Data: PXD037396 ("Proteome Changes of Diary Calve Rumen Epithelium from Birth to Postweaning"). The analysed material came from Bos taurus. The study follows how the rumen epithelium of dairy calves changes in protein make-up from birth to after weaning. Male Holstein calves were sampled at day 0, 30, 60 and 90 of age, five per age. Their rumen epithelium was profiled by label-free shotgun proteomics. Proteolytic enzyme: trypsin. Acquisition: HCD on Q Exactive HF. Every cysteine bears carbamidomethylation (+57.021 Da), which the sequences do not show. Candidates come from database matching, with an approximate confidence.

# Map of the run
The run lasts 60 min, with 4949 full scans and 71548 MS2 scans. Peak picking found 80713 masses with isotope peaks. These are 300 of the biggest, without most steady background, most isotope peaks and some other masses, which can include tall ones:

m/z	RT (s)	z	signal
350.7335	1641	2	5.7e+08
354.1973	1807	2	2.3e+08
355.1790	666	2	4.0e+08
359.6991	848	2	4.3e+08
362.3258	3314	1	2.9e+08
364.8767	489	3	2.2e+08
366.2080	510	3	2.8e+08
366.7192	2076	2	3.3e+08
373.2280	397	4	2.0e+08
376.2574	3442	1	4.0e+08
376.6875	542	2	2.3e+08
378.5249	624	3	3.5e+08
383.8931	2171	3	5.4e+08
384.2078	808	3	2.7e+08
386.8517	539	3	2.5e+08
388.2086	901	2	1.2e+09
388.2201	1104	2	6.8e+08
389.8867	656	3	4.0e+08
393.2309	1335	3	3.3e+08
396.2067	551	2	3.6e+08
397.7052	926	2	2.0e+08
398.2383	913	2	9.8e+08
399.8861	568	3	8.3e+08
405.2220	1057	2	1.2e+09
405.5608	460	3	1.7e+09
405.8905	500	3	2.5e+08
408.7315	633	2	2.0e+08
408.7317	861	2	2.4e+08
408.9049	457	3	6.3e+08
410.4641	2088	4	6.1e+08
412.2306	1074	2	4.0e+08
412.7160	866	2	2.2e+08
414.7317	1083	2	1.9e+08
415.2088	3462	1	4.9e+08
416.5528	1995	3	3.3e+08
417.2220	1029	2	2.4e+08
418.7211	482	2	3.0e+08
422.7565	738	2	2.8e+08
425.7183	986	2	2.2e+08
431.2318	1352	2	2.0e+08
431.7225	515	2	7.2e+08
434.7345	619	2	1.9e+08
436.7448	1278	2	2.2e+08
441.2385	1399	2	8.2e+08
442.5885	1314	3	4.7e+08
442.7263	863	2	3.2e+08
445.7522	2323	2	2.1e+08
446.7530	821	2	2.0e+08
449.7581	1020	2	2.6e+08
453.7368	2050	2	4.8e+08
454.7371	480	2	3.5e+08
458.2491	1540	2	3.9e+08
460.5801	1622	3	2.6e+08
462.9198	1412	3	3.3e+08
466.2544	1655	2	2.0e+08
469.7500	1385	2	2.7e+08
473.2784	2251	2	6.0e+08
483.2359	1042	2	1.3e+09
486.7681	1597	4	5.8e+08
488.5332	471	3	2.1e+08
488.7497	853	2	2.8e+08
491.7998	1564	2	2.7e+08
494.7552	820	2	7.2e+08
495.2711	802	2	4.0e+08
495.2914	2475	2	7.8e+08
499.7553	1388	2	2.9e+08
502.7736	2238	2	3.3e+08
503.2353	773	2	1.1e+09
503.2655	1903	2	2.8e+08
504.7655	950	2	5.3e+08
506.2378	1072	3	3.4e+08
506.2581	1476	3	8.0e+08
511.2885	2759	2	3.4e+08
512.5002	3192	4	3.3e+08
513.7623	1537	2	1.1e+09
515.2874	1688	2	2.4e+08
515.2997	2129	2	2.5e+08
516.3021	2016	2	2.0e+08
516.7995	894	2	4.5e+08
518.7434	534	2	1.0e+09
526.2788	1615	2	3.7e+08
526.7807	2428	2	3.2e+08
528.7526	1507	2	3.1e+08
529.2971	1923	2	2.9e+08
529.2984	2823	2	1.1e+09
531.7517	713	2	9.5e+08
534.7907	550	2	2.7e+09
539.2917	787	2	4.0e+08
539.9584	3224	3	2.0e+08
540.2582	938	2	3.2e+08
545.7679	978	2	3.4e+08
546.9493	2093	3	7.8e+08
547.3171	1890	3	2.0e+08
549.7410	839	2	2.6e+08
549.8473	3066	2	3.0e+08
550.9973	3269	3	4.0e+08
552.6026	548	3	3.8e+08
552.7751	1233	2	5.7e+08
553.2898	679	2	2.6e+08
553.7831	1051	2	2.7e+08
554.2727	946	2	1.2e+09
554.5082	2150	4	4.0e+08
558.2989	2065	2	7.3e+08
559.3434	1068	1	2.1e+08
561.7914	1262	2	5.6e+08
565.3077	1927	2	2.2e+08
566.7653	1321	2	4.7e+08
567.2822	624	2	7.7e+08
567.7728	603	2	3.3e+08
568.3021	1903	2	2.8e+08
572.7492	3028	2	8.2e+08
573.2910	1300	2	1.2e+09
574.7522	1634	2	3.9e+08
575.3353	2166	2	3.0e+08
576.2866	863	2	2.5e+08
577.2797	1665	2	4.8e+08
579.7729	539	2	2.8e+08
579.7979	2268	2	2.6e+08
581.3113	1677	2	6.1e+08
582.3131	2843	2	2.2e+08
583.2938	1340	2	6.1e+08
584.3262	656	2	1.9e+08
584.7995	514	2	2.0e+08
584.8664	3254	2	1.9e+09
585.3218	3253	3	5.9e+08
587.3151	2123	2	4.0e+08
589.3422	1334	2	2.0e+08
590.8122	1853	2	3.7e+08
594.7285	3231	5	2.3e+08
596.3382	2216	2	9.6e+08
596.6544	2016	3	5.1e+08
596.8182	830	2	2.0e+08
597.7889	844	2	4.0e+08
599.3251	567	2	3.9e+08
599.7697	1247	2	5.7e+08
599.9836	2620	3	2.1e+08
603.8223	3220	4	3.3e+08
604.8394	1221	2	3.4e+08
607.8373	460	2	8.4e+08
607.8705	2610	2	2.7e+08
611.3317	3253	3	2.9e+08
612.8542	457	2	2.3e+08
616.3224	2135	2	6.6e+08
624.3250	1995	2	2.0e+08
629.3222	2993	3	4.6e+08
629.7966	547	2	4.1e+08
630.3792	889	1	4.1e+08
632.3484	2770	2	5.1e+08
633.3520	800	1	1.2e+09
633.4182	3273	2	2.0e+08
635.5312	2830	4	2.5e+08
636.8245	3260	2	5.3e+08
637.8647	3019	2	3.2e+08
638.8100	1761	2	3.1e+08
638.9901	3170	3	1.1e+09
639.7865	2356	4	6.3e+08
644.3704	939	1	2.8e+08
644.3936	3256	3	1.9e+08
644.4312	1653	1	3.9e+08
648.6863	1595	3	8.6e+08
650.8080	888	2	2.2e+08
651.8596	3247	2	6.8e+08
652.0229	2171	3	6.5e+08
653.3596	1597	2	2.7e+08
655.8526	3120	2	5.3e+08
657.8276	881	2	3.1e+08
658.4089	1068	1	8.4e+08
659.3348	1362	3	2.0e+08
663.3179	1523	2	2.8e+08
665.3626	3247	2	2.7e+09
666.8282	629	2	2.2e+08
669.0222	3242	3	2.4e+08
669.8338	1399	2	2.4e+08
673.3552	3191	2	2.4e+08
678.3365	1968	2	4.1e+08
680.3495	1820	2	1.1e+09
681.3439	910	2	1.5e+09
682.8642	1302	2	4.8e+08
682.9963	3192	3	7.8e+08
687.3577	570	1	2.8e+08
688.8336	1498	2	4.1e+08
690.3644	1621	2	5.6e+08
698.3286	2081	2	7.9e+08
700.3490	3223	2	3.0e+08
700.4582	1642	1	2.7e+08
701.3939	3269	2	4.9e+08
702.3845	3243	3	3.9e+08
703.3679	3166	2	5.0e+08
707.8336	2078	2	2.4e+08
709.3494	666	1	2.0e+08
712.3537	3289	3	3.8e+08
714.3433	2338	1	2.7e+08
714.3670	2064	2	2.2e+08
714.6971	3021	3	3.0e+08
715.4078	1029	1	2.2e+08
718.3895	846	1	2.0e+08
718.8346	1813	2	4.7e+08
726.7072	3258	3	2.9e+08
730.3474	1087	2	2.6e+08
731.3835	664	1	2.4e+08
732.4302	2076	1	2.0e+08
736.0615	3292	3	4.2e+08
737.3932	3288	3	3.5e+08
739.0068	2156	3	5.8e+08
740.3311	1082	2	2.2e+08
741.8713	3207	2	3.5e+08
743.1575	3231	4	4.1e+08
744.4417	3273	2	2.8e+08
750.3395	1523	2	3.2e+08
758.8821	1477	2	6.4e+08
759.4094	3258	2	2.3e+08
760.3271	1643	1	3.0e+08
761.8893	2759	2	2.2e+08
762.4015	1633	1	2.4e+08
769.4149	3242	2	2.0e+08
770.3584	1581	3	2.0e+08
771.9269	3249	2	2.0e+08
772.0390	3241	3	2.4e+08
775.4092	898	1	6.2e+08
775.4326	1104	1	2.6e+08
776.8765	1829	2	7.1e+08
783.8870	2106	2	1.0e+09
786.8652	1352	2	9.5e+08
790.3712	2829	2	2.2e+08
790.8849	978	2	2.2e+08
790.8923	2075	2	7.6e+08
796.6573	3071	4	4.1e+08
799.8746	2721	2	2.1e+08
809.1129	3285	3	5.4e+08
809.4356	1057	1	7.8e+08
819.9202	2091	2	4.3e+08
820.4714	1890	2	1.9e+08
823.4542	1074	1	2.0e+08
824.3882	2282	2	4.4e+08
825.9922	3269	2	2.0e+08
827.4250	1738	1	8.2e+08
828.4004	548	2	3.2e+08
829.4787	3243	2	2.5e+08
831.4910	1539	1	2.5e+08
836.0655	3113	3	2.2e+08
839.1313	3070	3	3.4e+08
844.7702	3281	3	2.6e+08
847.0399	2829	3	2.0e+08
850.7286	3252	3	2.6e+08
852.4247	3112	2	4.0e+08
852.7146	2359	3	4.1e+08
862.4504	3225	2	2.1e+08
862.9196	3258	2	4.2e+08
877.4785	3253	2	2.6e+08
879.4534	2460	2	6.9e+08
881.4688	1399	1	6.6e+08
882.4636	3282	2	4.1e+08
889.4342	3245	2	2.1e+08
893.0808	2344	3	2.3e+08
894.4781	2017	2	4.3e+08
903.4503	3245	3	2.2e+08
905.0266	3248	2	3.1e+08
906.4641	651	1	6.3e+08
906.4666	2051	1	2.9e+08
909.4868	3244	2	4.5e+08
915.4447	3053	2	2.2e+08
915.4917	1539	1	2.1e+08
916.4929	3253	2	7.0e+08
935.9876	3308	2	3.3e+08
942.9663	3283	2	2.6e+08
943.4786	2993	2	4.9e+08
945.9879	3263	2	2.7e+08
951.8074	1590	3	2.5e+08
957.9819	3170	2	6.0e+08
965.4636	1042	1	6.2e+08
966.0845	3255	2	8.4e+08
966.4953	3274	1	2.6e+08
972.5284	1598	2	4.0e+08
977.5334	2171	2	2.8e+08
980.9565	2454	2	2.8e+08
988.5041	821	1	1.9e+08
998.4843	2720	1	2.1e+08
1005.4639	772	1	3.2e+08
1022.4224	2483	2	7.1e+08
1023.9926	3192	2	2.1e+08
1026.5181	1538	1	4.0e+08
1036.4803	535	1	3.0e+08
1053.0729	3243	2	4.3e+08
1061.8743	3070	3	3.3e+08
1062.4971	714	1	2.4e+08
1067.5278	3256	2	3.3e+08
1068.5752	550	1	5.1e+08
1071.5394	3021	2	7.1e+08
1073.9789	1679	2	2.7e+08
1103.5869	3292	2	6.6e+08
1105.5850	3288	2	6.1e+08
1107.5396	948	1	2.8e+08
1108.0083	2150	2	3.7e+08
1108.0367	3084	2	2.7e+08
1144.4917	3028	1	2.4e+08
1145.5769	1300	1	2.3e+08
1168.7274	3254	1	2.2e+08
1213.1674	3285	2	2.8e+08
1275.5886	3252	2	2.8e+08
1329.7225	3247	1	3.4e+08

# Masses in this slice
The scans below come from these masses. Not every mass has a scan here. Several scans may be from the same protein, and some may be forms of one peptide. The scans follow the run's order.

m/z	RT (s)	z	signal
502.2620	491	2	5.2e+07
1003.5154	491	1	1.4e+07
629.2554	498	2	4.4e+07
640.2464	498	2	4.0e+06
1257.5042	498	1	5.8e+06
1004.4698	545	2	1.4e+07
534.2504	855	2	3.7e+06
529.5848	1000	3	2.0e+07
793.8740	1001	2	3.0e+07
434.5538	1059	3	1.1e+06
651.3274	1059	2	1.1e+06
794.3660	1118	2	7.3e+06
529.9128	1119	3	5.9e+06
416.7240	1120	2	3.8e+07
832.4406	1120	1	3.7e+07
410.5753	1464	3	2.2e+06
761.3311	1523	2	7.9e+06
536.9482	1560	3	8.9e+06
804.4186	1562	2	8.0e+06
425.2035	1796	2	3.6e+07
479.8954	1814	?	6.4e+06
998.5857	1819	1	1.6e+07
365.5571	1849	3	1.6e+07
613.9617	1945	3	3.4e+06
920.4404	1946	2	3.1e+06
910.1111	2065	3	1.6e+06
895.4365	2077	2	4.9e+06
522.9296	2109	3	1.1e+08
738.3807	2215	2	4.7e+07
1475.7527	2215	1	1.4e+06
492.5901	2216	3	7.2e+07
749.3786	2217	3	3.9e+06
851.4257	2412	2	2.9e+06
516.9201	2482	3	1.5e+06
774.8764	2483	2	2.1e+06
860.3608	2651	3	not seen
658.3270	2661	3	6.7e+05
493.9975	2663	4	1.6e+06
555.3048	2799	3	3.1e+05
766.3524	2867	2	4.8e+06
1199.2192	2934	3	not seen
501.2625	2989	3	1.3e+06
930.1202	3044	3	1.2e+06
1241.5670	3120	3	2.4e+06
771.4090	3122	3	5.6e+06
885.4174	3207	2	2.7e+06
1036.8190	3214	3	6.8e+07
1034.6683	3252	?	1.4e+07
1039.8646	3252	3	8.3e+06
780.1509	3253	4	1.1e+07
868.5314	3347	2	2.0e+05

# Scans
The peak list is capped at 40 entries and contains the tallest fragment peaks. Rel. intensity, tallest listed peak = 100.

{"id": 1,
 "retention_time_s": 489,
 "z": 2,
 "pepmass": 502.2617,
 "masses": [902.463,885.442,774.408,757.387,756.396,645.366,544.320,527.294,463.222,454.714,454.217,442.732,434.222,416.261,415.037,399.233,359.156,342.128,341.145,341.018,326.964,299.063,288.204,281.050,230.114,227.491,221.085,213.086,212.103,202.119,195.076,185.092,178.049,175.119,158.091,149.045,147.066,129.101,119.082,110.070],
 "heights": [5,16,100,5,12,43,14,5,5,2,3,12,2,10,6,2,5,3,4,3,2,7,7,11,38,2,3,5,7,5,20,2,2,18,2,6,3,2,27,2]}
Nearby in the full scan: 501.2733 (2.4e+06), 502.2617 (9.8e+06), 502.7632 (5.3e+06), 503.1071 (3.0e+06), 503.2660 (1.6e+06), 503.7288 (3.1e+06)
Marked peaks:
175.12	y1 +R
288.20	y2 +I
416.26	y3 +Q
544.32	y4 +Q
645.37	y5 +T
774.41	y6 +E
902.46	y7 +Q
230.11	b2 +TQ
359.16	b3 +E
158.09	y1-NH3
399.23	y3-NH3
527.29	y4-NH3
756.40	y6-H2O
757.39	y6-NH3
885.44	y7-NH3
442.73	y7-H2O++
212.10	b2-H2O
213.09	b2-NH3
341.15	b3-H2O
342.13	b3-NH3
202.12	a2
Assignment: TQETQQIR (prob. 0.99)
From: Keratin, type II cytoskeletal 78 (KRT78, A6QNX5) (or a close relative)

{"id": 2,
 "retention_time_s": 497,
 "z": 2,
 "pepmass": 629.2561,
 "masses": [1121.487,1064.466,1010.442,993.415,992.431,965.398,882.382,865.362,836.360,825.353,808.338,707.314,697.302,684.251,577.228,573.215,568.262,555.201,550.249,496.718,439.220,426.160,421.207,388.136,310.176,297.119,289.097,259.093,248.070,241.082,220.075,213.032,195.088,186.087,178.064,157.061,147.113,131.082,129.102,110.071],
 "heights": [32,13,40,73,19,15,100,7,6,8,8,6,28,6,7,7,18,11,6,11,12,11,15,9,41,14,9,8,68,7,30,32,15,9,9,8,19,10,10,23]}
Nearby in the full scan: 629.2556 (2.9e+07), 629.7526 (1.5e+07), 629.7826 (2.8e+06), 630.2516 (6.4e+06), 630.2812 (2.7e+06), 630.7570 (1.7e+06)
Marked peaks:
147.11	y1 +K
310.18	y2 +Y
439.22	y3 +E
568.26	y4 +E
697.30	y5 +E
882.38	y7 +GQ
1010.44	y8 +Q
248.07	b2 +SC
129.10	y1-H2O
421.21	y3-H2O
550.25	y4-H2O
808.34	y6-NH3
865.36	y7-NH3
992.43	y8-H2O
993.42	y8-NH3
496.72	y8-H2O++
577.23	y9-NH3++
220.08	a2
186.09	int. QG
241.08	int. EE-H2O
259.09	int. EE
289.10	int. CQ
388.14	int. EEE
Assignment: SCQGQEEEYK (prob. 0.99)
From: Keratin, type II cytoskeletal 78 (KRT78, A6QNX5) (or a close relative)
Probably co-isolated: HGVEETAAECR, charge 2, m/z 629.78; its peaks: b2 195.09, y6 707.31, y7 836.36, y8 965.40, y9 1064.47, y10 1121.49

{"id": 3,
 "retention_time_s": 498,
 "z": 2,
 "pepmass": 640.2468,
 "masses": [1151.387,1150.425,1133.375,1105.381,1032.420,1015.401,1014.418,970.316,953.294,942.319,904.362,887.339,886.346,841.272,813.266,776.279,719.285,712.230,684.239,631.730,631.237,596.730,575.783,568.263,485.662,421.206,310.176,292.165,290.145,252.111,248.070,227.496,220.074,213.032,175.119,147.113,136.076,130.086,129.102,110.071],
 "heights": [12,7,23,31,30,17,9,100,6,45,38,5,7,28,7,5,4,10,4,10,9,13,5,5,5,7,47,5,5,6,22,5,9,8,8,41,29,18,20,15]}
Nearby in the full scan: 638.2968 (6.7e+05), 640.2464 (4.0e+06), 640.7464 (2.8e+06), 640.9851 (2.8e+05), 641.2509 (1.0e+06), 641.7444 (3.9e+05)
Relative to scan 2, the neutral mass is about 21.98 Da heavier. Recurring here: that scan's b2, y1, y2 and y4. Shifted by that mass: scan 2's y5 to 719.29, y7 to 904.36, y8 to 1032.42.
Marked peaks:
147.11	y1 +K
310.18	y2 +Y
568.26	y4 +EE
719.29	y5 +E[Cation:Na]
904.36	y7 +GQ
1032.42	y8 +Q
596.73	y9++ +C
248.07	b2 +SC
712.23	b6
841.27	b7 +E
970.32	b8 +E
1133.38	b9 +Y
129.10	y1-H2O
130.09	y1-NH3
292.17	y2-H2O
421.21	y3-H2O
886.35	y7-H2O
887.34	y7-NH3
1014.42	y8-H2O
1015.40	y8-NH3
953.29	b8-NH3
220.07	a2
684.24	a6
942.32	a8
1105.38	a9
631.24	precursor-H2O++
631.73	precursor-NH3++
136.08	Y immonium
Assignment: SCQGQEEEYK with a sodium ion in place of a proton (+21.982 Da); the site is not settled (prob. 0.90)
From: Keratin, type II cytoskeletal 78 (KRT78, A6QNX5) (or a close relative)

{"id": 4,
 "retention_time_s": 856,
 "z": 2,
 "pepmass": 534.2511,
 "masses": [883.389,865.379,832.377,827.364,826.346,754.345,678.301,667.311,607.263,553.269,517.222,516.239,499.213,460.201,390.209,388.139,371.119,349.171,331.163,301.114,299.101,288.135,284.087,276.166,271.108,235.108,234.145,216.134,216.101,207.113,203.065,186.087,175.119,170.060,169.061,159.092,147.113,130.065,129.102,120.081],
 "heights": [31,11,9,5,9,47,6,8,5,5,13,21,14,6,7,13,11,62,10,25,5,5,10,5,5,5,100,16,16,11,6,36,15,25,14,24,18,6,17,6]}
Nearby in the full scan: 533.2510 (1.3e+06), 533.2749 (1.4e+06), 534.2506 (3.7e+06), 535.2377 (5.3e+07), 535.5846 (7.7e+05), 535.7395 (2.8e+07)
Marked peaks:
175.12	y1 +R
390.21	y3 +SQ
826.35	y6 +EFC
678.30	b5
120.08	F immonium
Assignment: IQEFCSQR (prob. 0.55)
From: Cytosolic Fe-S cluster assembly factor NUBP1 (NUBP1, Q24K00), if the peptide is right
Probably co-isolated: WESNYNTR, charge 2, m/z 535.24; its peaks: y2 276.17, y4 553.27, y5 667.31, y6 754.35, y7 883.39

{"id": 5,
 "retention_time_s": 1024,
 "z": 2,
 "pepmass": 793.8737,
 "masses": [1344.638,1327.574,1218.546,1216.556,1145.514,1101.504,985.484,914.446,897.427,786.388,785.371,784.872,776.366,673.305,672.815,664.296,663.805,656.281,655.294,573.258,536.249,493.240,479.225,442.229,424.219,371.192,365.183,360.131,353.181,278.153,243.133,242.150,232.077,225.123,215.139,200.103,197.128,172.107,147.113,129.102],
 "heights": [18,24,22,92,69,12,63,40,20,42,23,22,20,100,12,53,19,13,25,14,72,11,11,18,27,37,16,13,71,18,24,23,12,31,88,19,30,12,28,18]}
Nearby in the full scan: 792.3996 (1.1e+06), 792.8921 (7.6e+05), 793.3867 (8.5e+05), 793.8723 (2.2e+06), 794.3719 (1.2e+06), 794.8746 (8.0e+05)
Marked peaks:
147.11	y1 +K
278.15	y2 +M
365.18	y3 +S
479.23	y4 +N
536.25	y5 +G
786.39	y7 +LH
985.48	y9 +AQ
493.24	y9++
1145.51	y10 +C
573.26	y10++
1216.56	y11 +A
1344.64	y12 +Q
672.82	y12++
243.13	b2 +EL
371.19	b3 +Q
442.23	b4 +A
673.31	b6 +CA
914.45	b8 +QL
655.29	b12++
129.10	y1-H2O
1327.57	y12-NH3
663.81	y12-H2O++
664.30	y12-NH3++
225.12	b2-H2O
353.18	b3-H2O
424.22	b4-H2O
656.28	b6-NH3
897.43	b8-NH3
215.14	a2
784.87	precursor-H2O++
785.37	precursor-NH3++
172.11	int. QA-CO
200.10	int. QA
242.15	int. LQ
360.13	int. QAC
Assignment: ELQACAQLHGNSMK (prob. 0.99)
From: Keratin, type II cytoskeletal 78 (KRT78, A6QNX5) (or a close relative)

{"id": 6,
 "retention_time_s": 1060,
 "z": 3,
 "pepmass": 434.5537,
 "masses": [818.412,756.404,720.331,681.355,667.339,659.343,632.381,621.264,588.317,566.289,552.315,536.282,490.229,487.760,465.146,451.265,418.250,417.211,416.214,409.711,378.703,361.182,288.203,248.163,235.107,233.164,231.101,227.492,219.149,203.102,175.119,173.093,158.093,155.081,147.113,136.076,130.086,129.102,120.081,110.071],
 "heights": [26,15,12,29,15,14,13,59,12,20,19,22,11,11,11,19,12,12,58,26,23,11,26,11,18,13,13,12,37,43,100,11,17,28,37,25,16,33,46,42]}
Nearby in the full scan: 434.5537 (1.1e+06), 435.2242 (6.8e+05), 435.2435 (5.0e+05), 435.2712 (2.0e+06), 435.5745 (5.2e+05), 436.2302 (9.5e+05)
Marked peaks:
175.12	y1 +R
288.20	y2 +I
552.32	y4 +YT
681.36	y5 +E
818.41	y6 +H
409.71	y6++
487.76	y8++ +GV
536.28	y9++ +P
231.10	b2 +TE
158.09	y1-NH3
203.10	a2
155.08	int. PG
110.07	H immonium
136.08	Y immonium
Assignment: TEPGVHEYTIR (prob. 0.99)
From: DnaJ homolog subfamily C member 3 (DNAJC3, Q27968)
Probably co-isolated: FVMEEGR, charge 2, m/z 434.20; its peaks: y3 361.18, y4 490.23, y5 621.26, y6 720.33

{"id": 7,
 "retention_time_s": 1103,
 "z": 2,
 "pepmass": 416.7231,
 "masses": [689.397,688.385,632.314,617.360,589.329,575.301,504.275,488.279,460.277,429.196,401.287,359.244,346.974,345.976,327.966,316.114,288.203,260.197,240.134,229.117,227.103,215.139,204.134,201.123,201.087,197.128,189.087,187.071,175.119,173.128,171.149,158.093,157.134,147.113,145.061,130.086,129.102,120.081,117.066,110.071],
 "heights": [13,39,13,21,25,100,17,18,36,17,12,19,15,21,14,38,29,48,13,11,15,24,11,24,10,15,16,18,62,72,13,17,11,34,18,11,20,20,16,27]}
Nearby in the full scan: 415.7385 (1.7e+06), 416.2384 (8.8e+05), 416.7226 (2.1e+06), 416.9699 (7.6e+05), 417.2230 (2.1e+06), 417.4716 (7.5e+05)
Marked peaks:
147.11	y1 +K
260.20	y2 +L
460.28	y4 +AE
575.30	y5 +D
688.39	y6 +L
145.06	b2 +GS
129.10	y1-H2O
130.09	y1-NH3
240.13	b3-H2O
117.07	a2
316.11	int. DAE
429.20	int. LDAE
Assignment: GSLDAELK (prob. 0.99)
From: Keratin, type II cytoskeletal 78 (KRT78, A6QNX5) (or a close relative)

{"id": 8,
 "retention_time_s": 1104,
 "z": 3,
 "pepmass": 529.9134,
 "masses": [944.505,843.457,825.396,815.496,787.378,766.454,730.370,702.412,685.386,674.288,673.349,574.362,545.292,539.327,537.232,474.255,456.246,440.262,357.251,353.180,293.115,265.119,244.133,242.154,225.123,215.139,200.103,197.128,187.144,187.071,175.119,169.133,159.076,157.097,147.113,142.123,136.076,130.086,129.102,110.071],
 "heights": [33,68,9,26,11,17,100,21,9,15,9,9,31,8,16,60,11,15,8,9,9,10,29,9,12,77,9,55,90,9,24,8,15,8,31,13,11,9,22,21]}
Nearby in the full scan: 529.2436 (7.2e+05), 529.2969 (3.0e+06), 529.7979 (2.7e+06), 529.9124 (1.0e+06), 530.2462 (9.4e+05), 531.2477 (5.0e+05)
Relative to scan 5, the neutral mass is about 0.99 Da heavier. The peaks in common include that scan's y1. Moved by the same mass: scan 5's y5 to 537.23, y7 to 787.38.
Marked peaks:
147.11	y1 +K
537.23	y5
674.29	y6 +H
787.38	y7 +L
129.10	y1-H2O
130.09	y1-NH3
225.12	b2-H2O
353.18	b3-H2O
215.14	a2
110.07	H immonium
Assignment: ELQACAQLHGN[Deamidated]SMK (prob. 0.85)
From: Keratin, type II cytoskeletal 78 (KRT78, A6QNX5) (or a close relative)

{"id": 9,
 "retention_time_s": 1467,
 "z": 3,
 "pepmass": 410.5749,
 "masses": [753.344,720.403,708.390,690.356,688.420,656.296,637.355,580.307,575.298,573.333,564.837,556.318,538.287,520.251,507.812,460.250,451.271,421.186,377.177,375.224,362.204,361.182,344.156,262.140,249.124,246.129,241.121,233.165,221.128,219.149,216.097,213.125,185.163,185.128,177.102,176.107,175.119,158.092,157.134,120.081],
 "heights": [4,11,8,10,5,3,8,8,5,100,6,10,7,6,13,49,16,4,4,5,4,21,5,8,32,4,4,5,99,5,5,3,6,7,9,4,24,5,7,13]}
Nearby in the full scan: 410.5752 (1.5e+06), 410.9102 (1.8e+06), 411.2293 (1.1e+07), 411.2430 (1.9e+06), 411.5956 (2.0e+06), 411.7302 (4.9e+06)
Marked peaks:
175.12	y1 +R
688.42	y6
451.27	y8++ +GR
507.81	y9++ +I
564.84	y10++ +N
216.10	b2 +TN
158.09	y1-NH3
556.32	y10-NH3++
120.08	F immonium
Assignment: TNIGRPVAFVR (prob. 0.99)
From: SRA stem-loop-interacting RNA-binding protein, mitochondrial (SLIRP, Q32P59)
Probably co-isolated: LAVYIDK, charge 2, m/z 411.24; its peaks: b2 185.13, y2 262.14, y3 375.22, y4 538.29, y5 637.36, y6 708.39

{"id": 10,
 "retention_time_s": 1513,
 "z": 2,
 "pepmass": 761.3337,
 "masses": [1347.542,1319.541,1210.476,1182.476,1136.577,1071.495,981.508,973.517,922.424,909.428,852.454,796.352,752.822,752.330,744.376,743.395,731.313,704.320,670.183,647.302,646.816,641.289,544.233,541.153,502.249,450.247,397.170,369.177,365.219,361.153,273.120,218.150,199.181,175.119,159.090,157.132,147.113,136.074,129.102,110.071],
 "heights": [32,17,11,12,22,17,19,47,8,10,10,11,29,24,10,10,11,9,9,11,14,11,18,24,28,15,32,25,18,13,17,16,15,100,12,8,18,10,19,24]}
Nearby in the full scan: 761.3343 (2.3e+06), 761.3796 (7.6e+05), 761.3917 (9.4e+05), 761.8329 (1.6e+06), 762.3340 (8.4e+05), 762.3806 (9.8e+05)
Marked peaks: -
Assignment: unknown

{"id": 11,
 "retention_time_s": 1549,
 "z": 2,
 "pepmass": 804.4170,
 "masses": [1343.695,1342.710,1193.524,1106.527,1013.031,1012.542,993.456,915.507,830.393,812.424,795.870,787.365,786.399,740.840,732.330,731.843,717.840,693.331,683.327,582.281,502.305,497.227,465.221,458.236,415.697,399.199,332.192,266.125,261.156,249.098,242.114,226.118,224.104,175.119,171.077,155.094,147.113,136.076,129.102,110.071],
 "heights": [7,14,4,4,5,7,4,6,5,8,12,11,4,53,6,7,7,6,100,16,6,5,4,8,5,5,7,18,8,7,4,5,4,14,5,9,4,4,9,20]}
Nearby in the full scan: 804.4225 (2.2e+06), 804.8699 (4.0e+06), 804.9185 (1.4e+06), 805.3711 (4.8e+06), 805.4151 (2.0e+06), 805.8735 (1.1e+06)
Marked peaks:
147.11	y1 +K
261.16	y2 +N
332.19	y3 +A
502.31	y5 +GL
915.51	y8 +HYL
1342.71	y12
266.13	b2 +HQ
465.22	b4 +AQ
693.33	b6 +ID
830.39	b7 +H
415.70	b7++
993.46	b8 +Y
497.23	b8++
1106.53	b9 +L
582.28	b10++ +G
129.10	y1-H2O
249.10	b2-NH3
110.07	H immonium
136.08	Y immonium
Assignment: HQAQIDHYLGLANK (prob. 0.99)
From: Reticulon (RTN4, F1N405)

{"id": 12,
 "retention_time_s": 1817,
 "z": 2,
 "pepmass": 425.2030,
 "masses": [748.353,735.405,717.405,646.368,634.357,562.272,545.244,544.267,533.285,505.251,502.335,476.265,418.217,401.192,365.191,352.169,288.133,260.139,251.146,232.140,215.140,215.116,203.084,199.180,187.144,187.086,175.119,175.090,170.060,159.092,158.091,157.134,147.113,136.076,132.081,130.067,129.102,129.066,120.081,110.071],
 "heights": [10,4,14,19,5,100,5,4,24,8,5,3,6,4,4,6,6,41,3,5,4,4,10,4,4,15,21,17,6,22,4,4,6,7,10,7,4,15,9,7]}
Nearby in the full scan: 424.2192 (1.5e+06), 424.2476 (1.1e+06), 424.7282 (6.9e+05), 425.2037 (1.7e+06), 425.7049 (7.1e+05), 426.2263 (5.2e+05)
Marked peaks:
175.12	y1 +R
232.14	y2 +G
418.22	y3 +W
505.25	y4 +S
562.27	y5 +G
748.35	y6 +W
288.13	b2 +TW
158.09	y1-NH3
215.12	y2-NH3
401.19	y3-NH3
544.27	y5-H2O
545.24	y5-NH3
260.14	a2
159.09	W immonium
Assignment: TWGSWGR (prob. 0.99)
From: Keratin, type II cytoskeletal 78 (KRT78, A6QNX5) (or a close relative)

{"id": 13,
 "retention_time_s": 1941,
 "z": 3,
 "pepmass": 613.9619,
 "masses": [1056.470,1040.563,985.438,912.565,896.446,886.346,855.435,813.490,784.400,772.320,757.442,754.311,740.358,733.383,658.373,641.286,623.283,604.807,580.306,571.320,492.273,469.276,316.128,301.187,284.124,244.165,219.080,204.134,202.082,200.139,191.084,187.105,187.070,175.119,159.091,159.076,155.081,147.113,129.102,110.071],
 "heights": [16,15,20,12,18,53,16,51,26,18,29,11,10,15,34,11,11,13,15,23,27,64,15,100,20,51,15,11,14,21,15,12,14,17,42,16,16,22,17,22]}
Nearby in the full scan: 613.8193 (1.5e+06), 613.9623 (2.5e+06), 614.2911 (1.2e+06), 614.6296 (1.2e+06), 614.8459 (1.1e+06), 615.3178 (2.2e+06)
Marked peaks:
147.11	y1 +K
204.13	y2 +G
301.19	y3 +P
469.28	y5 +PA
784.40	y7 +WE
855.44	y8 +A
641.29	b6
772.32	b7 +M
985.44	b9 +NV
1056.47	b10 +A
129.10	y1-H2O
580.31	y6-H2O
623.28	b6-H2O
754.31	b7-H2O
187.11	a2
155.08	int. PG
316.13	int. WE
110.07	H immonium
159.09	W immonium
Assignment: DVTHSTMNVAWEPAPGK (prob. 0.99)
From: Collagen alpha-1(XII) chain (COL12A1, F1N401)

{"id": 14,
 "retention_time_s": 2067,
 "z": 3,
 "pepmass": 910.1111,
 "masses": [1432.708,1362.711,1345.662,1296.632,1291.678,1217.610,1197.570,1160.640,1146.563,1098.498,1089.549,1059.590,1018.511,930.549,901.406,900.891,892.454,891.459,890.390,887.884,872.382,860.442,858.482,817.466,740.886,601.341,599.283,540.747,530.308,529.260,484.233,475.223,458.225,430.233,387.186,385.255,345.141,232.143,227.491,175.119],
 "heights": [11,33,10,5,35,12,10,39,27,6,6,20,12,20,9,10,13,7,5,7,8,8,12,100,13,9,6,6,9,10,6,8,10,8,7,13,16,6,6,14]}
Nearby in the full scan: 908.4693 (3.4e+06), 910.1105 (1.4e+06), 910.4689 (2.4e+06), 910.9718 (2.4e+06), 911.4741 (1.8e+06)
Marked peaks:
175.12	y1 +R
232.14	y2 +G
530.31	y5 +GQI
601.34	y6 +A
858.48	y9 +GSL
1018.51	y10 +C
1089.55	y11 +A
1146.56	y12 +G
1217.61	y13 +A
1345.66	y15 +GA
1432.71	y16 +S
484.23	b10++
1098.50	b11 +M
1197.57	b12 +V
599.28	b12++
1296.63	b13 +V
475.22	b10-H2O++
540.75	b11-H2O++
Assignment: GHITAGSNQTMVVSGAAGACGSLAGQIGR (prob. 0.99)
From: Prostaglandin reductase 2 (PTGR2, Q32L99)
Probably co-isolated: AASDIAMTELPPTHPIR, charge 2, m/z 910.47; its peaks: b4 345.14, y3 385.26, b5 458.23, b6 529.26, y7 817.47, b9 890.39, y8 930.55, y9 1059.59, y10 1160.64, y11 1291.68

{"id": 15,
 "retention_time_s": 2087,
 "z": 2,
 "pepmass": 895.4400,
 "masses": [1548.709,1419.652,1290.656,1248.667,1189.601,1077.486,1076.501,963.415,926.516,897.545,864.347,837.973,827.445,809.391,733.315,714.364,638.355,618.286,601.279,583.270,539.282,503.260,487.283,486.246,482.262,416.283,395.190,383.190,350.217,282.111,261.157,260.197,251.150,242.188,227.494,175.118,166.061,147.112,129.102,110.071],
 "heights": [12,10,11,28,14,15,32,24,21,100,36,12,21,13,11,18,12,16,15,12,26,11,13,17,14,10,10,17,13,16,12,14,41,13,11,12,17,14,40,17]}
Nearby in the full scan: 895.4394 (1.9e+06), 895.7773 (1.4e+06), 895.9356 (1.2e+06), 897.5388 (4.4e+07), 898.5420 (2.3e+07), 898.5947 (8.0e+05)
Marked peaks:
147.11	y1 +K
261.16	y2 +N
503.26	y4 +QN
618.29	y5 +D
733.32	y6 +D
864.35	y7 +M
963.42	y8 +V
1076.50	y9 +L
1189.60	y10 +I
1419.65	y12 +DD
1548.71	y13 +E
242.19	b2 +KL
486.25	b4 +ED
601.28	b5 +D
714.36	b6 +I
827.45	b7 +L
926.52	b8 +V
129.10	y1-H2O
583.27	b5-H2O
Assignment: KLEDDILVMDDQNNK (prob. 0.99)
From: Myosin-11 (MYH11, A0A3Q1LWN6)

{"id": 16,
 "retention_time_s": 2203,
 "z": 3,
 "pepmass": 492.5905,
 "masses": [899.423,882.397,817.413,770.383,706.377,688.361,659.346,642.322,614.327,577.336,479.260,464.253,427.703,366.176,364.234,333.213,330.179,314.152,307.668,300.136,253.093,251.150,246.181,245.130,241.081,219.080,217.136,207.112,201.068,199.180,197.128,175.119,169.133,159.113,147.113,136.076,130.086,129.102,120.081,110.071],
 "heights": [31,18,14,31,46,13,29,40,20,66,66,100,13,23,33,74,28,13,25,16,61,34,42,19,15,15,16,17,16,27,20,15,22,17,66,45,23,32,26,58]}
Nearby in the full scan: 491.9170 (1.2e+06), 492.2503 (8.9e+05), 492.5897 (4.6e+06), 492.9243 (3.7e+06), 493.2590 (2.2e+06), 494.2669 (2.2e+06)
Marked peaks:
147.11	y1 +K
246.18	y2 +V
333.21	y3 +S
464.25	y4 +M
577.34	y5 +L
706.38	y6 +E
364.23	b3 +LLH
479.26	b4 +D
642.32	b5 +Y
770.38	b6 +Q
899.42	b7 +E
129.10	y1-H2O
130.09	y1-NH3
688.36	y6-H2O
817.41	y7-NH3
882.40	b7-NH3
199.18	a2
614.33	a5
201.07	int. MS-H2O
217.14	int. LM-CO
219.08	int. MS
245.13	int. LM
251.15	int. LH
253.09	int. HD
366.18	int. LHD
110.07	H immonium
136.08	Y immonium
Assignment: LLHDYQELMSVK (prob. 0.99)
From: Keratin, type II cytoskeletal 78 (KRT78, A6QNX5) (or a close relative)

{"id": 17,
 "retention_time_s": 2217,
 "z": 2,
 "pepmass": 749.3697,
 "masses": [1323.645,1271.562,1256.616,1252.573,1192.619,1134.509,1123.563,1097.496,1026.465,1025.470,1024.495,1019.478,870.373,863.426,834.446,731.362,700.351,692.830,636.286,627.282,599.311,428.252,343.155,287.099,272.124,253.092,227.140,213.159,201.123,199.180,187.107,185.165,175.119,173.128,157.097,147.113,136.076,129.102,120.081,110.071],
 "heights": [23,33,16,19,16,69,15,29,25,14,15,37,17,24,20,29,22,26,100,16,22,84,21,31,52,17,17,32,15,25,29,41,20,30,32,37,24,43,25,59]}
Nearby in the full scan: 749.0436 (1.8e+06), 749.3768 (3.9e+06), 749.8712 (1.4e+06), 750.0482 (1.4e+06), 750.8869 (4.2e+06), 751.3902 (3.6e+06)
Marked peaks:
147.11	y1 +K
834.45	y7
1134.51	y9 +D[Cation:Na]Y
1271.56	y10 +H
636.29	y10++
692.83	y11++ +L
1252.57	b10
129.10	y1-H2O
627.28	y10-H2O++
199.18	a2
110.07	H immonium
136.08	Y immonium
Assignment: LLHDYQELMSVK with a sodium ion in place of a proton (+21.982 Da) (unlocalised) (prob. 0.90)
From: Keratin, type II cytoskeletal 78 (KRT78, A6QNX5) (or a close relative)

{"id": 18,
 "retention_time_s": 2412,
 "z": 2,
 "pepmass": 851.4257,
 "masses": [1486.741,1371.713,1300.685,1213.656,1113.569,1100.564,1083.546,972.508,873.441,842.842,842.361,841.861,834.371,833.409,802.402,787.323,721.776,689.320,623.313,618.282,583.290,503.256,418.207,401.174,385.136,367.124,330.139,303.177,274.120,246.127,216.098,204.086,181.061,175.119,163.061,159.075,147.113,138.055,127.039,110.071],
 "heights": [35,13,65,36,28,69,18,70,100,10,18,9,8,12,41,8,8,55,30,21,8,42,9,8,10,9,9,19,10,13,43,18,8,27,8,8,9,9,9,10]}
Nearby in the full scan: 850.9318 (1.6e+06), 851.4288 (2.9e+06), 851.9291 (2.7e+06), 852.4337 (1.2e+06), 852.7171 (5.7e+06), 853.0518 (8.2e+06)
Marked peaks:
175.12	y1 +R
303.18	y2 +Q
503.26	y4 +AE
618.28	y5 +D
689.32	y6 +A
802.40	y7 +I
873.44	y8 +A
972.51	y9 +V
1100.56	y10 +Q
1213.66	y11 +L
1300.69	y12 +S
1371.71	y13 +A
216.10	b2 +SQ
330.14	b3 +N
401.17	b4 +A
1083.55	y10-NH3
159.08	int. AS
Assignment: SQNASLQVAIADAEQR at M+1 (prob. 0.80); or SQN[Deamidated]ASLQVAIADAEQR (prob. 0.10)
From: Keratin, type II cytoskeletal 78 (KRT78, A6QNX5) (or a close relative)

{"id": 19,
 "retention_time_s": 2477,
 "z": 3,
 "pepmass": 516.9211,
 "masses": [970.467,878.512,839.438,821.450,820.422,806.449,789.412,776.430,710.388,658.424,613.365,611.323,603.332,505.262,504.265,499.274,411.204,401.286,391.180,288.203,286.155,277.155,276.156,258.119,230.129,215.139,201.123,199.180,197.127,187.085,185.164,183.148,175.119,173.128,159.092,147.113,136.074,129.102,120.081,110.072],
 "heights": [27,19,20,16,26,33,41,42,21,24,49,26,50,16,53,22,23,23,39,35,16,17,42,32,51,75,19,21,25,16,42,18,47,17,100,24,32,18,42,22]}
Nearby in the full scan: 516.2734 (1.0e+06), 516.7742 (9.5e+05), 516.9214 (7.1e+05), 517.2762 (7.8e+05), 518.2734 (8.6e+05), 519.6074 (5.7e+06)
Marked peaks:
175.12	y1 +R
288.20	y2 +L
611.32	y5 +AHD
710.39	y6 +V
839.44	y7 +E
970.47	y8 +M
110.07	H immonium
136.07	Y immonium
Assignment: SSQYLMEVAHDLR (prob. 0.99)
From: Leucine--tRNA ligase, cytoplasmic (LARS1, A0A3S5ZPT9)
Probably co-isolated: ELWVIDEK, charge 2, m/z 516.27; its peaks: y1 147.11, y2 276.16, y3 391.18, y4 504.27, y5 603.33, y6 789.41

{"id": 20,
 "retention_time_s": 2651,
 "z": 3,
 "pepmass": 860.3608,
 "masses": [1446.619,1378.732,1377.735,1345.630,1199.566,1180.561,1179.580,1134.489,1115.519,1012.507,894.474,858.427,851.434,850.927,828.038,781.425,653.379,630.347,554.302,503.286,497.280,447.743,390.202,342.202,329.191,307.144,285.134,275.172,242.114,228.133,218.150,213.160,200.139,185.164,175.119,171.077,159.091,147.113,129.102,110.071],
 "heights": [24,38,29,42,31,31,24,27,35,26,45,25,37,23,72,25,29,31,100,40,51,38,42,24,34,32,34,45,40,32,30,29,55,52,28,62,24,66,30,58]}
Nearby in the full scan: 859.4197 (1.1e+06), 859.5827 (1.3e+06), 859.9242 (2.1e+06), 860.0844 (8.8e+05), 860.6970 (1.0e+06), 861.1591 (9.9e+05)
Marked peaks: -
Assignment: none found

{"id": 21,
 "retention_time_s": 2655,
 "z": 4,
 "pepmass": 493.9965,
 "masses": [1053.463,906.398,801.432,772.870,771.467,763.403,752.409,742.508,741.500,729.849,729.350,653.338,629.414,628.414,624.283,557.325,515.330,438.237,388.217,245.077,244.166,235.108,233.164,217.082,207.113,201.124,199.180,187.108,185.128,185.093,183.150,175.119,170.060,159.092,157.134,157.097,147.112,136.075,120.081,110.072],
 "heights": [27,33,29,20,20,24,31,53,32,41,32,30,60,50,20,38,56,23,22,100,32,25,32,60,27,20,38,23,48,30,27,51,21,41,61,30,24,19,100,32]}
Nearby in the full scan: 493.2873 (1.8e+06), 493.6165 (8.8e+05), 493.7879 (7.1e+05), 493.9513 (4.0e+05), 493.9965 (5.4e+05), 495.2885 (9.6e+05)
Marked peaks:
175.12	y1 +R
906.40	y8
1053.46	y9 +F
624.28	y11++ +GH
729.35	y13++ +PI
772.87	y14++ +S
185.13	b2 +LA
235.11	y4-NH3++
157.13	a2
110.07	H immonium
120.08	F immonium
729.85	y13++ isotope
Assignment: LAFPSPIGHFSEGFSHSR (prob. 0.90)
From: Sequestosome 1 (SQSTM1, A0A3Q1LVE4)

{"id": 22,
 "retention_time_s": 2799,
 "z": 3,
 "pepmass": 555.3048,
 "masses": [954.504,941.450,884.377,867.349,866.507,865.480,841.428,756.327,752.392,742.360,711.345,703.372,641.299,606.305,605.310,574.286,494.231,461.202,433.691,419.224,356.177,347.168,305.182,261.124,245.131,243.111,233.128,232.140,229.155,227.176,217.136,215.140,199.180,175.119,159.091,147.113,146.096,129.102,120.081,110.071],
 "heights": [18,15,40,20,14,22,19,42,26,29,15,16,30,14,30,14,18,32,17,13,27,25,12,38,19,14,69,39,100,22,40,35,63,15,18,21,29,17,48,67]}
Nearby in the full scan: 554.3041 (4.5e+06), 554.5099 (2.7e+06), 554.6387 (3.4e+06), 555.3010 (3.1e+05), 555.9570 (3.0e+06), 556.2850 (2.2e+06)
Marked peaks:
147.11	y1 +K
305.18	y3 +SA
419.22	y4 +N
605.31	y5 +W
742.36	y6 +H
841.43	y7 +V
954.50	y8 +L
129.10	y1-H2O
110.07	H immonium
159.09	W immonium
Assignment: MVKTLHLVHWNSAK (prob. 0.99)
From: Carbonic anhydrase 1 (LOC100847874, A0AAA9S961)

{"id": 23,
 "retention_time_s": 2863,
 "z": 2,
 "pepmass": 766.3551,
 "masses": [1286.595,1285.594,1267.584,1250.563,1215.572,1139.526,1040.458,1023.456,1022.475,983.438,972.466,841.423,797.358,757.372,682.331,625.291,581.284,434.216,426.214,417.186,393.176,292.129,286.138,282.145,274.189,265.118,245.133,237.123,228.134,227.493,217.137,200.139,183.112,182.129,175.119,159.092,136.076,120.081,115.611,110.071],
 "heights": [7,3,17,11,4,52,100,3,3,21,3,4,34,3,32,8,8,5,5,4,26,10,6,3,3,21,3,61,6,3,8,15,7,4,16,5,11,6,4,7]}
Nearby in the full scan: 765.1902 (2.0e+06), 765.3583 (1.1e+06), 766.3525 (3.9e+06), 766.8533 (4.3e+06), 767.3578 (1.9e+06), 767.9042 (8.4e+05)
Marked peaks:
175.12	y1 +R
274.19	y2 +V
434.22	y3 +C
581.28	y4 +F
682.33	y5 +T
797.36	y6 +D
983.44	y7 +W
1040.46	y8 +G
1139.53	y9 +V
1267.58	y10 +Q
265.12	b2 +TY
393.18	b3 +Q
417.19	y3-NH3
1250.56	y10-NH3
625.29	y10-H2O++
237.12	a2
200.14	int. QV-CO
228.13	int. QV
292.13	int. YQ
120.08	F immonium
136.08	Y immonium
159.09	W immonium
Assignment: TYQVGWDTFCVR (prob. 0.99)
From: Collagen alpha-1(XII) chain (COL12A1, F1N401)

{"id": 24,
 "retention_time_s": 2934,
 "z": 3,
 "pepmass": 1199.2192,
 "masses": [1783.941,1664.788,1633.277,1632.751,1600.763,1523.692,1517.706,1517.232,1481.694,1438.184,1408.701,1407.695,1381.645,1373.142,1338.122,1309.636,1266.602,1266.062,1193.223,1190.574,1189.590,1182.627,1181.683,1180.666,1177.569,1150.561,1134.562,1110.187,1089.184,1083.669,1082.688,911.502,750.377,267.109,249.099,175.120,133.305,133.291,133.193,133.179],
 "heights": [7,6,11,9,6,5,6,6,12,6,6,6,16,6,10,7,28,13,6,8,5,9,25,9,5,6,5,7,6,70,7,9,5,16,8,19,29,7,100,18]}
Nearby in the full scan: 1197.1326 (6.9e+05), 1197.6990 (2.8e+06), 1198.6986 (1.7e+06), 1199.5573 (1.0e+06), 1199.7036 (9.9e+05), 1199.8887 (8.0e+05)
Marked peaks:
175.12	y1 +R
750.38	y6
1407.70	y13
1309.64	y24++
1338.12	y25++ +G
1381.65	y26++ +S
1438.18	y27++ +L
1481.69	y28++ +S
1517.23	y29++ +A
1373.14	y26-NH3++
1193.22	precursor-NH3+++
1408.70	y13 isotope
Assignment: TTEETASLSGSPAQSSCQVEHSSALAVEELGFER at M+1 (prob. 0.90)
From: Ubiquitin carboxyl-terminal hydrolase MINDY-3 (MINDY3, Q0IIH8)

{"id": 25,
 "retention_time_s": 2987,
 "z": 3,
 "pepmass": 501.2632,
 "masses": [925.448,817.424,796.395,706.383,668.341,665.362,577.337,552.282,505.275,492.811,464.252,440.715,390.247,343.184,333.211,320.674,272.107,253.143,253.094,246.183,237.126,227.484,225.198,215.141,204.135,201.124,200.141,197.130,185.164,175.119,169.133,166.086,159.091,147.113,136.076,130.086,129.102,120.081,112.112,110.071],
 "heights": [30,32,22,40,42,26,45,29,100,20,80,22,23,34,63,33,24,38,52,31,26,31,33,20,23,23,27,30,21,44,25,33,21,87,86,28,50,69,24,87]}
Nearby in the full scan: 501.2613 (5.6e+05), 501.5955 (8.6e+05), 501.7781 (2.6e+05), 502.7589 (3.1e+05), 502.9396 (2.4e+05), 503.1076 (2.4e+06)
Against scan 16, this peptide measures about 26.02 Da heavier. Recurring here: that scan's y1, y2, y3, y4, y5 and y6. Moved by the same mass: scan 16's b3 to 390.25, b4 to 505.28, b5 to 668.34, b6 to 796.40, b7 to 925.45.
Marked peaks:
147.11	y1 +K
246.18	y2 +V
333.21	y3 +S
464.25	y4 +M
577.34	y5 +L
706.38	y6 +E
390.25	b3 +[Delta:H(2)C(2)]-LLH
505.28	b4 +D
253.14	b4++
668.34	b5 +Y
796.40	b6 +Q
925.45	b7 +E
129.10	y1-H2O
130.09	y1-NH3
817.42	y7-NH3
112.11	a1
225.20	a2
253.09	int. HD
110.07	H immonium
136.08	Y immonium
Assignment: [Delta:H(2)C(2)]-LLHDYQELMSVK (prob. 0.85)
From: Keratin, type II cytoskeletal 78 (KRT78, A6QNX5) (or a close relative)

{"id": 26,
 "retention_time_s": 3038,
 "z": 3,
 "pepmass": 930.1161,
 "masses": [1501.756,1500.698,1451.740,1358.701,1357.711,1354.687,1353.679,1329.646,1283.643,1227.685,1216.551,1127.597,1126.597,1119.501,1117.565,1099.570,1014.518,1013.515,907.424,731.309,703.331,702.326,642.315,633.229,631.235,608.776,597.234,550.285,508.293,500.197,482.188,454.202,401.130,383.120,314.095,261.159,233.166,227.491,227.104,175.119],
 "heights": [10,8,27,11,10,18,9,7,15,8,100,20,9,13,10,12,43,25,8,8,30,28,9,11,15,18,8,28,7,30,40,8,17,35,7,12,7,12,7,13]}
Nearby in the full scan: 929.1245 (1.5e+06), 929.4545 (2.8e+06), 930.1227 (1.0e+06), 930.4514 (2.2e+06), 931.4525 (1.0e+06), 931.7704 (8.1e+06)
Marked peaks:
1099.57	y11
550.29	y11++
1283.64	y13 +PS
642.32	y13++
1354.69	y14 +A
1451.74	y15 +P
597.23	b5
Assignment: [Gln->pyro-Glu]-QPSWDPSPVSSSVPAPSPPSITADSPSK (prob. 0.60)
From: Reticulon (RTN4, F1N405), if the peptide is right

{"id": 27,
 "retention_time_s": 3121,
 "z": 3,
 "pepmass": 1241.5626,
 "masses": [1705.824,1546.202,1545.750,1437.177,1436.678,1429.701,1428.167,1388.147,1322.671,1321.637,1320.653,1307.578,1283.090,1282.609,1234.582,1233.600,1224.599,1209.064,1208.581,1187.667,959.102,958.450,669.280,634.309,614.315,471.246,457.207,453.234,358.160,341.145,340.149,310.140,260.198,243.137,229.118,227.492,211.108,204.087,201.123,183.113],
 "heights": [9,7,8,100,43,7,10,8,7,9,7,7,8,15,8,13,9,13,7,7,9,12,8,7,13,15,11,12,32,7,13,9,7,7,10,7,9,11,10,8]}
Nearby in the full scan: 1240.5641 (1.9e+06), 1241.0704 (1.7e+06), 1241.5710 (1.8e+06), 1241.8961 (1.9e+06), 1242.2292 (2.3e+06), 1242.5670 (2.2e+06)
Marked peaks:
260.20	y2 +IK
1187.67	y10
1208.58	y20++
1388.15	y23++ +PDF
1436.68	y24++ +P
229.12	b2 +EV
358.16	b3 +E
471.25	b4 +L
634.31	b5 +Y
1307.58	b11
1428.17	y24-NH3++
211.11	b2-H2O
340.15	b3-H2O
453.23	b4-H2O
201.12	a2
310.14	int. PPD
457.21	int. PPDF
1437.18	y24++ isotope
Assignment: EVELYGCPPDFPDEEEEEEEINDKTENIIIK (prob. 0.90)
From: Leucine--tRNA ligase, cytoplasmic (LARS1, A0A3S5ZPT9)

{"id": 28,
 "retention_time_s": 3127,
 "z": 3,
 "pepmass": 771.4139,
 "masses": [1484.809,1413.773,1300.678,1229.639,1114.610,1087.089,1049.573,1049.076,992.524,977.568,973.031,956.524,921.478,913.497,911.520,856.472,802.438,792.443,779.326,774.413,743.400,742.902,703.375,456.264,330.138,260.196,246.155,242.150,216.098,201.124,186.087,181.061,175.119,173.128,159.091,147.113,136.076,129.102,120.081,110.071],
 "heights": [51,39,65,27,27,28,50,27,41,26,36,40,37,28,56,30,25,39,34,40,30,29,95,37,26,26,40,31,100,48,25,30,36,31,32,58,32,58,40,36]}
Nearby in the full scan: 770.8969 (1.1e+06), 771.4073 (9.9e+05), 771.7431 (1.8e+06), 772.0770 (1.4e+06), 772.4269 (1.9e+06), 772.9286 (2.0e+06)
Marked peaks:
147.11	y1 +K
260.20	y2 +L
1114.61	y10
1229.64	y11 +D
1300.68	y12 +A
1413.77	y13 +I
1484.81	y14 +A
742.90	y14++
792.44	y15++ +V
856.47	y16++ +Q
956.52	y18++ +SL
1049.08	y20++ +NA
216.10	b2 +SQ
330.14	b3 +N
129.10	y1-H2O
743.40	y14++ isotope
1049.57	y20++ isotope
Assignment: SQNASLQVAIADAEQRGELALK (prob. 0.99)
From: Keratin, type II cytoskeletal 78 (KRT78, A6QNX5) (or a close relative)

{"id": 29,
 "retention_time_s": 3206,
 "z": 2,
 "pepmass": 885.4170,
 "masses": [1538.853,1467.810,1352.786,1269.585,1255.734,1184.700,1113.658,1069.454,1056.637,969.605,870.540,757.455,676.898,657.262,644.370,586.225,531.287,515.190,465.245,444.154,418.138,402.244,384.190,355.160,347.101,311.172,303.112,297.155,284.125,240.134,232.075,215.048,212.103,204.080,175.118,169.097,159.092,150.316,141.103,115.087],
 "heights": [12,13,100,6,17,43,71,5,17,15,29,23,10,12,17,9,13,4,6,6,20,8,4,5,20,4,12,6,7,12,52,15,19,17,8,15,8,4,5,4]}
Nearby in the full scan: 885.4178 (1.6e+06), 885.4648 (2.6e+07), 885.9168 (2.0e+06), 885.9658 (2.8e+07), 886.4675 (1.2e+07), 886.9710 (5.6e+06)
Marked peaks:
1069.45	y9
1269.59	y11 +SL
169.10	b2-H2O
159.09	W immonium
Assignment: VSWQSLYDDIETGEK (prob. 0.60)
From: Collagen alpha-1(XII) chain (COL12A1, F1N401), if the peptide is right

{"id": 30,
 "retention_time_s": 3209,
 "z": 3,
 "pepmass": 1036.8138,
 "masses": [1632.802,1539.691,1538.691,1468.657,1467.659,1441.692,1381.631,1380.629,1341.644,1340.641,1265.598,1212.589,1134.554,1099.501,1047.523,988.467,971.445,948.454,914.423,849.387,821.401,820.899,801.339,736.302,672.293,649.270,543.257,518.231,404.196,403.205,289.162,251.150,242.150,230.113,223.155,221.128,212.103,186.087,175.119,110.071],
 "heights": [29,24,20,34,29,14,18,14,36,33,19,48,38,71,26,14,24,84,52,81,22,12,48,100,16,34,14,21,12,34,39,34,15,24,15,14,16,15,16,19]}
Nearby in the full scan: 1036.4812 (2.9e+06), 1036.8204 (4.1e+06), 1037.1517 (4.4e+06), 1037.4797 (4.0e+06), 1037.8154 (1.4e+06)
Marked peaks:
175.12	y1 +R
289.16	y2 +N
403.21	y3 +N
518.23	y4 +D
649.27	y5 +M
736.30	y6 +S
849.39	y7 +L
948.45	y8 +V
1047.52	y9 +V
1134.55	y10 +S
1265.60	y11 +M
1380.63	y12 +D
1467.66	y13 +S
1538.69	y14 +A
251.15	b2 +HL
543.26	b4 +YE
672.29	b5 +E
801.34	b6 +E
914.42	b7 +L
971.45	b8 +G
1099.50	b9 +Q
1212.59	b10 +L
1340.64	b11 +Q
1441.69	b12 +T
820.90	b14++ +QA
223.16	a2
186.09	int. GQ
212.10	int. QT-H2O
230.11	int. QT
242.15	int. QL
110.07	H immonium
821.40	b14++ isotope
1341.64	b11 isotope
1381.63	y12 isotope
1468.66	y13 isotope
1539.69	y14 isotope
Assignment: HLYEEELGQLQTQASDMSVVLSMDNNR at M+1 (prob. 0.85)
From: Keratin, type II cytoskeletal 78 (KRT78, A6QNX5) (or a close relative)

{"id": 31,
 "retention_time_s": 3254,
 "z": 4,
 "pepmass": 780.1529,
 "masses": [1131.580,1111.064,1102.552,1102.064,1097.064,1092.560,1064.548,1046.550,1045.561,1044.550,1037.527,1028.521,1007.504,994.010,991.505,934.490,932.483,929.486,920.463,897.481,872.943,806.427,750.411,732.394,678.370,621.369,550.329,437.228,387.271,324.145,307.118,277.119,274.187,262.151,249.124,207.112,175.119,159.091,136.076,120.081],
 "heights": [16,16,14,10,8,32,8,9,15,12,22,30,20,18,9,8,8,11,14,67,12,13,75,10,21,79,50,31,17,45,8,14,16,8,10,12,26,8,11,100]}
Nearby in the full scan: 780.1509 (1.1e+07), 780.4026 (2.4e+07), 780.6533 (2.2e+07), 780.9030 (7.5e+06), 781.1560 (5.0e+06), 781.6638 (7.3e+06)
Marked peaks:
175.12	y1 +R
274.19	y2 +V
387.27	y3 +L
550.33	y4 +Y
621.37	y5 +A
750.41	y6 +E
897.48	y7 +F
1044.55	y8 +F
1131.58	y9 +S
1007.50	y17++
1092.56	y19++ +GL
324.15	b2 +WH
437.23	b3 +L
678.37	b5 +LQ
806.43	b6 +Q
934.49	b7 +Q
991.51	b8 +G
872.94	b15++
929.49	b16++ +L
994.01	b17++ +E
1037.53	b18++ +S
1111.06	b19++ +F
732.39	y6-H2O
1028.52	b18-H2O++
1102.06	b19-H2O++
1102.55	b19-NH3++
249.12	int. FE-CO
277.12	int. FE
120.08	F immonium
136.08	Y immonium
159.09	W immonium
1045.56	y8 isotope
Assignment: WHLLQQQGLSDRPQGLESFFEAYLVR (prob. 0.99)
From: Keratin, type II cytoskeletal 78 (KRT78, A6QNX5) (or a close relative)

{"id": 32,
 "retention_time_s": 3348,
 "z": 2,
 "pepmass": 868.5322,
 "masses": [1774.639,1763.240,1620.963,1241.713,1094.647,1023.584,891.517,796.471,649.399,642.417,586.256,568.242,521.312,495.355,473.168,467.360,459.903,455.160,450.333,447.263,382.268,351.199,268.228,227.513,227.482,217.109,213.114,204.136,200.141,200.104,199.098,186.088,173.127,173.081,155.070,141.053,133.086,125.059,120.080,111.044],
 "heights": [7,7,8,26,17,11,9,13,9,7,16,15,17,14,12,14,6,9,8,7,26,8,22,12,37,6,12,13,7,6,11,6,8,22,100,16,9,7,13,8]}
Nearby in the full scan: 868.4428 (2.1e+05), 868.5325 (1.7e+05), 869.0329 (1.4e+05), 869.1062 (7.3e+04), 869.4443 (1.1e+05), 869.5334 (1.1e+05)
Marked peaks:
204.14	y2 +GK
351.20	y3 +F
521.31	y5 +GL
649.40	y6 +K
796.47	y7 +F
1023.58	y9 +NL
1094.65	y10 +A
1241.71	y11 +F
268.23	b1 +[Myristoyl]-G
382.27	b2 +N
495.36	b3 +I
642.42	b4 +F
447.26	y4-NH3
467.36	a3
120.08	F immonium
Assignment: [Myristoyl]-GNIFANLFKGLFGK (prob. 0.90)
From: ADP-ribosylation factor 1 (ARF1, P84080)

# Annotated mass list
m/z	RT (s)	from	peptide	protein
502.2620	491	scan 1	TQETQQIR	KRT78 (or a close relative)
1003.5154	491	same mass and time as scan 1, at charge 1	TQETQQIR	KRT78 (or a close relative)
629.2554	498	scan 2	SCQGQEEEYK	KRT78 (or a close relative)
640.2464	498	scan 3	SCQGQEEEYK with a sodium ion in place of a proton (+21.982 Da) (unlocalised)	KRT78 (or a close relative)
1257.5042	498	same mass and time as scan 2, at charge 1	SCQGQEEEYK	KRT78 (or a close relative)
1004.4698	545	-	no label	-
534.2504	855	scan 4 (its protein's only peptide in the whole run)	IQEFCSQR (uncertain)	NUBP1, if the peptide is right (rests on one peptide)
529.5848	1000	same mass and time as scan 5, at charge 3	ELQACAQLHGNSMK	KRT78 (or a close relative)
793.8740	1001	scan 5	ELQACAQLHGNSMK	KRT78 (or a close relative)
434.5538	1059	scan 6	TEPGVHEYTIR	DNAJC3
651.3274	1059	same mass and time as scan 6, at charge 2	TEPGVHEYTIR	DNAJC3
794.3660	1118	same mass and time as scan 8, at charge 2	ELQACAQLHGN[Deamidated]SMK	KRT78 (or a close relative)
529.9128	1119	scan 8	ELQACAQLHGN[Deamidated]SMK	KRT78 (or a close relative)
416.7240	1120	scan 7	GSLDAELK	KRT78 (or a close relative)
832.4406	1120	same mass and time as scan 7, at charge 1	GSLDAELK	KRT78 (or a close relative)
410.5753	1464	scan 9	TNIGRPVAFVR	SLIRP
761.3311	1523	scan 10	no label	-
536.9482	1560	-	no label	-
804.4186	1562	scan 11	HQAQIDHYLGLANK	RTN4
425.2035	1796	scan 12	TWGSWGR	KRT78 (or a close relative)
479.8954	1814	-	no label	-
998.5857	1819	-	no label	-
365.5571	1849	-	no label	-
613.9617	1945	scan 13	DVTHSTMNVAWEPAPGK	COL12A1
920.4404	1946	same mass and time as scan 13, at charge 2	DVTHSTMNVAWEPAPGK	COL12A1
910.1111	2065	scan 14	GHITAGSNQTMVVSGAAGACGSLAGQIGR	PTGR2
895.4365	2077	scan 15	KLEDDILVMDDQNNK	MYH11
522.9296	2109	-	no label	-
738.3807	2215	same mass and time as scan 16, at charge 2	LLHDYQELMSVK	KRT78 (or a close relative)
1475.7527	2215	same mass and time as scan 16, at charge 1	LLHDYQELMSVK	KRT78 (or a close relative)
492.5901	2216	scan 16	LLHDYQELMSVK	KRT78 (or a close relative)
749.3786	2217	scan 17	LLHDYQELMSVK with a sodium ion in place of a proton (+21.982 Da) (unlocalised)	KRT78 (or a close relative)
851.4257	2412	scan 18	SQNASLQVAIADAEQR at M+1 (uncertain)	KRT78 (or a close relative)
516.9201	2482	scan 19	SSQYLMEVAHDLR	LARS1
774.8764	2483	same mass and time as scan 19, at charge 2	SSQYLMEVAHDLR	LARS1
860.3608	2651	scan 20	no label	-
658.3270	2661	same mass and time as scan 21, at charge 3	LAFPSPIGHFSEGFSHSR	SQSTM1
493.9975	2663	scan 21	LAFPSPIGHFSEGFSHSR	SQSTM1
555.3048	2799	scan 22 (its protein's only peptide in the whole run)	MVKTLHLVHWNSAK	Carbonic anhydrase 1 (A0AAA9S961) (rests on one peptide)
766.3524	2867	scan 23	TYQVGWDTFCVR	COL12A1
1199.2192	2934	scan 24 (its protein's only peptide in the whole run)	TTEETASLSGSPAQSSCQVEHSSALAVEELGFER at M+1	MINDY3 (rests on one peptide)
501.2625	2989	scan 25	[Delta:H(2)C(2)]-LLHDYQELMSVK	KRT78 (or a close relative)
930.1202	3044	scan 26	[Gln->pyro-Glu]-QPSWDPSPVSSSVPAPSPPSITADSPSK (uncertain)	RTN4, if the peptide is right
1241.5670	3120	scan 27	EVELYGCPPDFPDEEEEEEEINDKTENIIIK	LARS1
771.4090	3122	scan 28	SQNASLQVAIADAEQRGELALK	KRT78 (or a close relative)
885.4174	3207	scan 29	VSWQSLYDDIETGEK (uncertain)	COL12A1, if the peptide is right
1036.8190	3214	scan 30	HLYEEELGQLQTQASDMSVVLSMDNNR at M+1	KRT78 (or a close relative)
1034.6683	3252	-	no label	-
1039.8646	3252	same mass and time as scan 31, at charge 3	WHLLQQQGLSDRPQGLESFFEAYLVR	KRT78 (or a close relative)
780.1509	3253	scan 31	WHLLQQQGLSDRPQGLESFFEAYLVR	KRT78 (or a close relative)
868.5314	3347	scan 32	[Myristoyl]-GNIFANLFKGLFGK	ARF1

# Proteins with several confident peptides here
- Scans 1, 2, 3, 5, 7, 8, 12, 16, 17, 18, 25, 28, 30 and 31: 10 peptides of Keratin, type II cytoskeletal 78 (KRT78, A6QNX5). These scans cover residues 49-55, 103-110, 137-162, 175-192, 242-268, 304-317, 342-363 and 386-397 of its 528 residues.
- Scans 13 and 23: 2 peptides of Collagen alpha-1(XII) chain (COL12A1, F1N401). These scans cover residues 1576-1592 and 2214-2225 of its 3065 residues. Scan 29 may belong here too.
- Scans 19 and 27: 2 peptides of Leucine--tRNA ligase, cytoplasmic (LARS1, A0A3S5ZPT9). These scans cover residues 107-137 and 898-910 of its 1176 residues.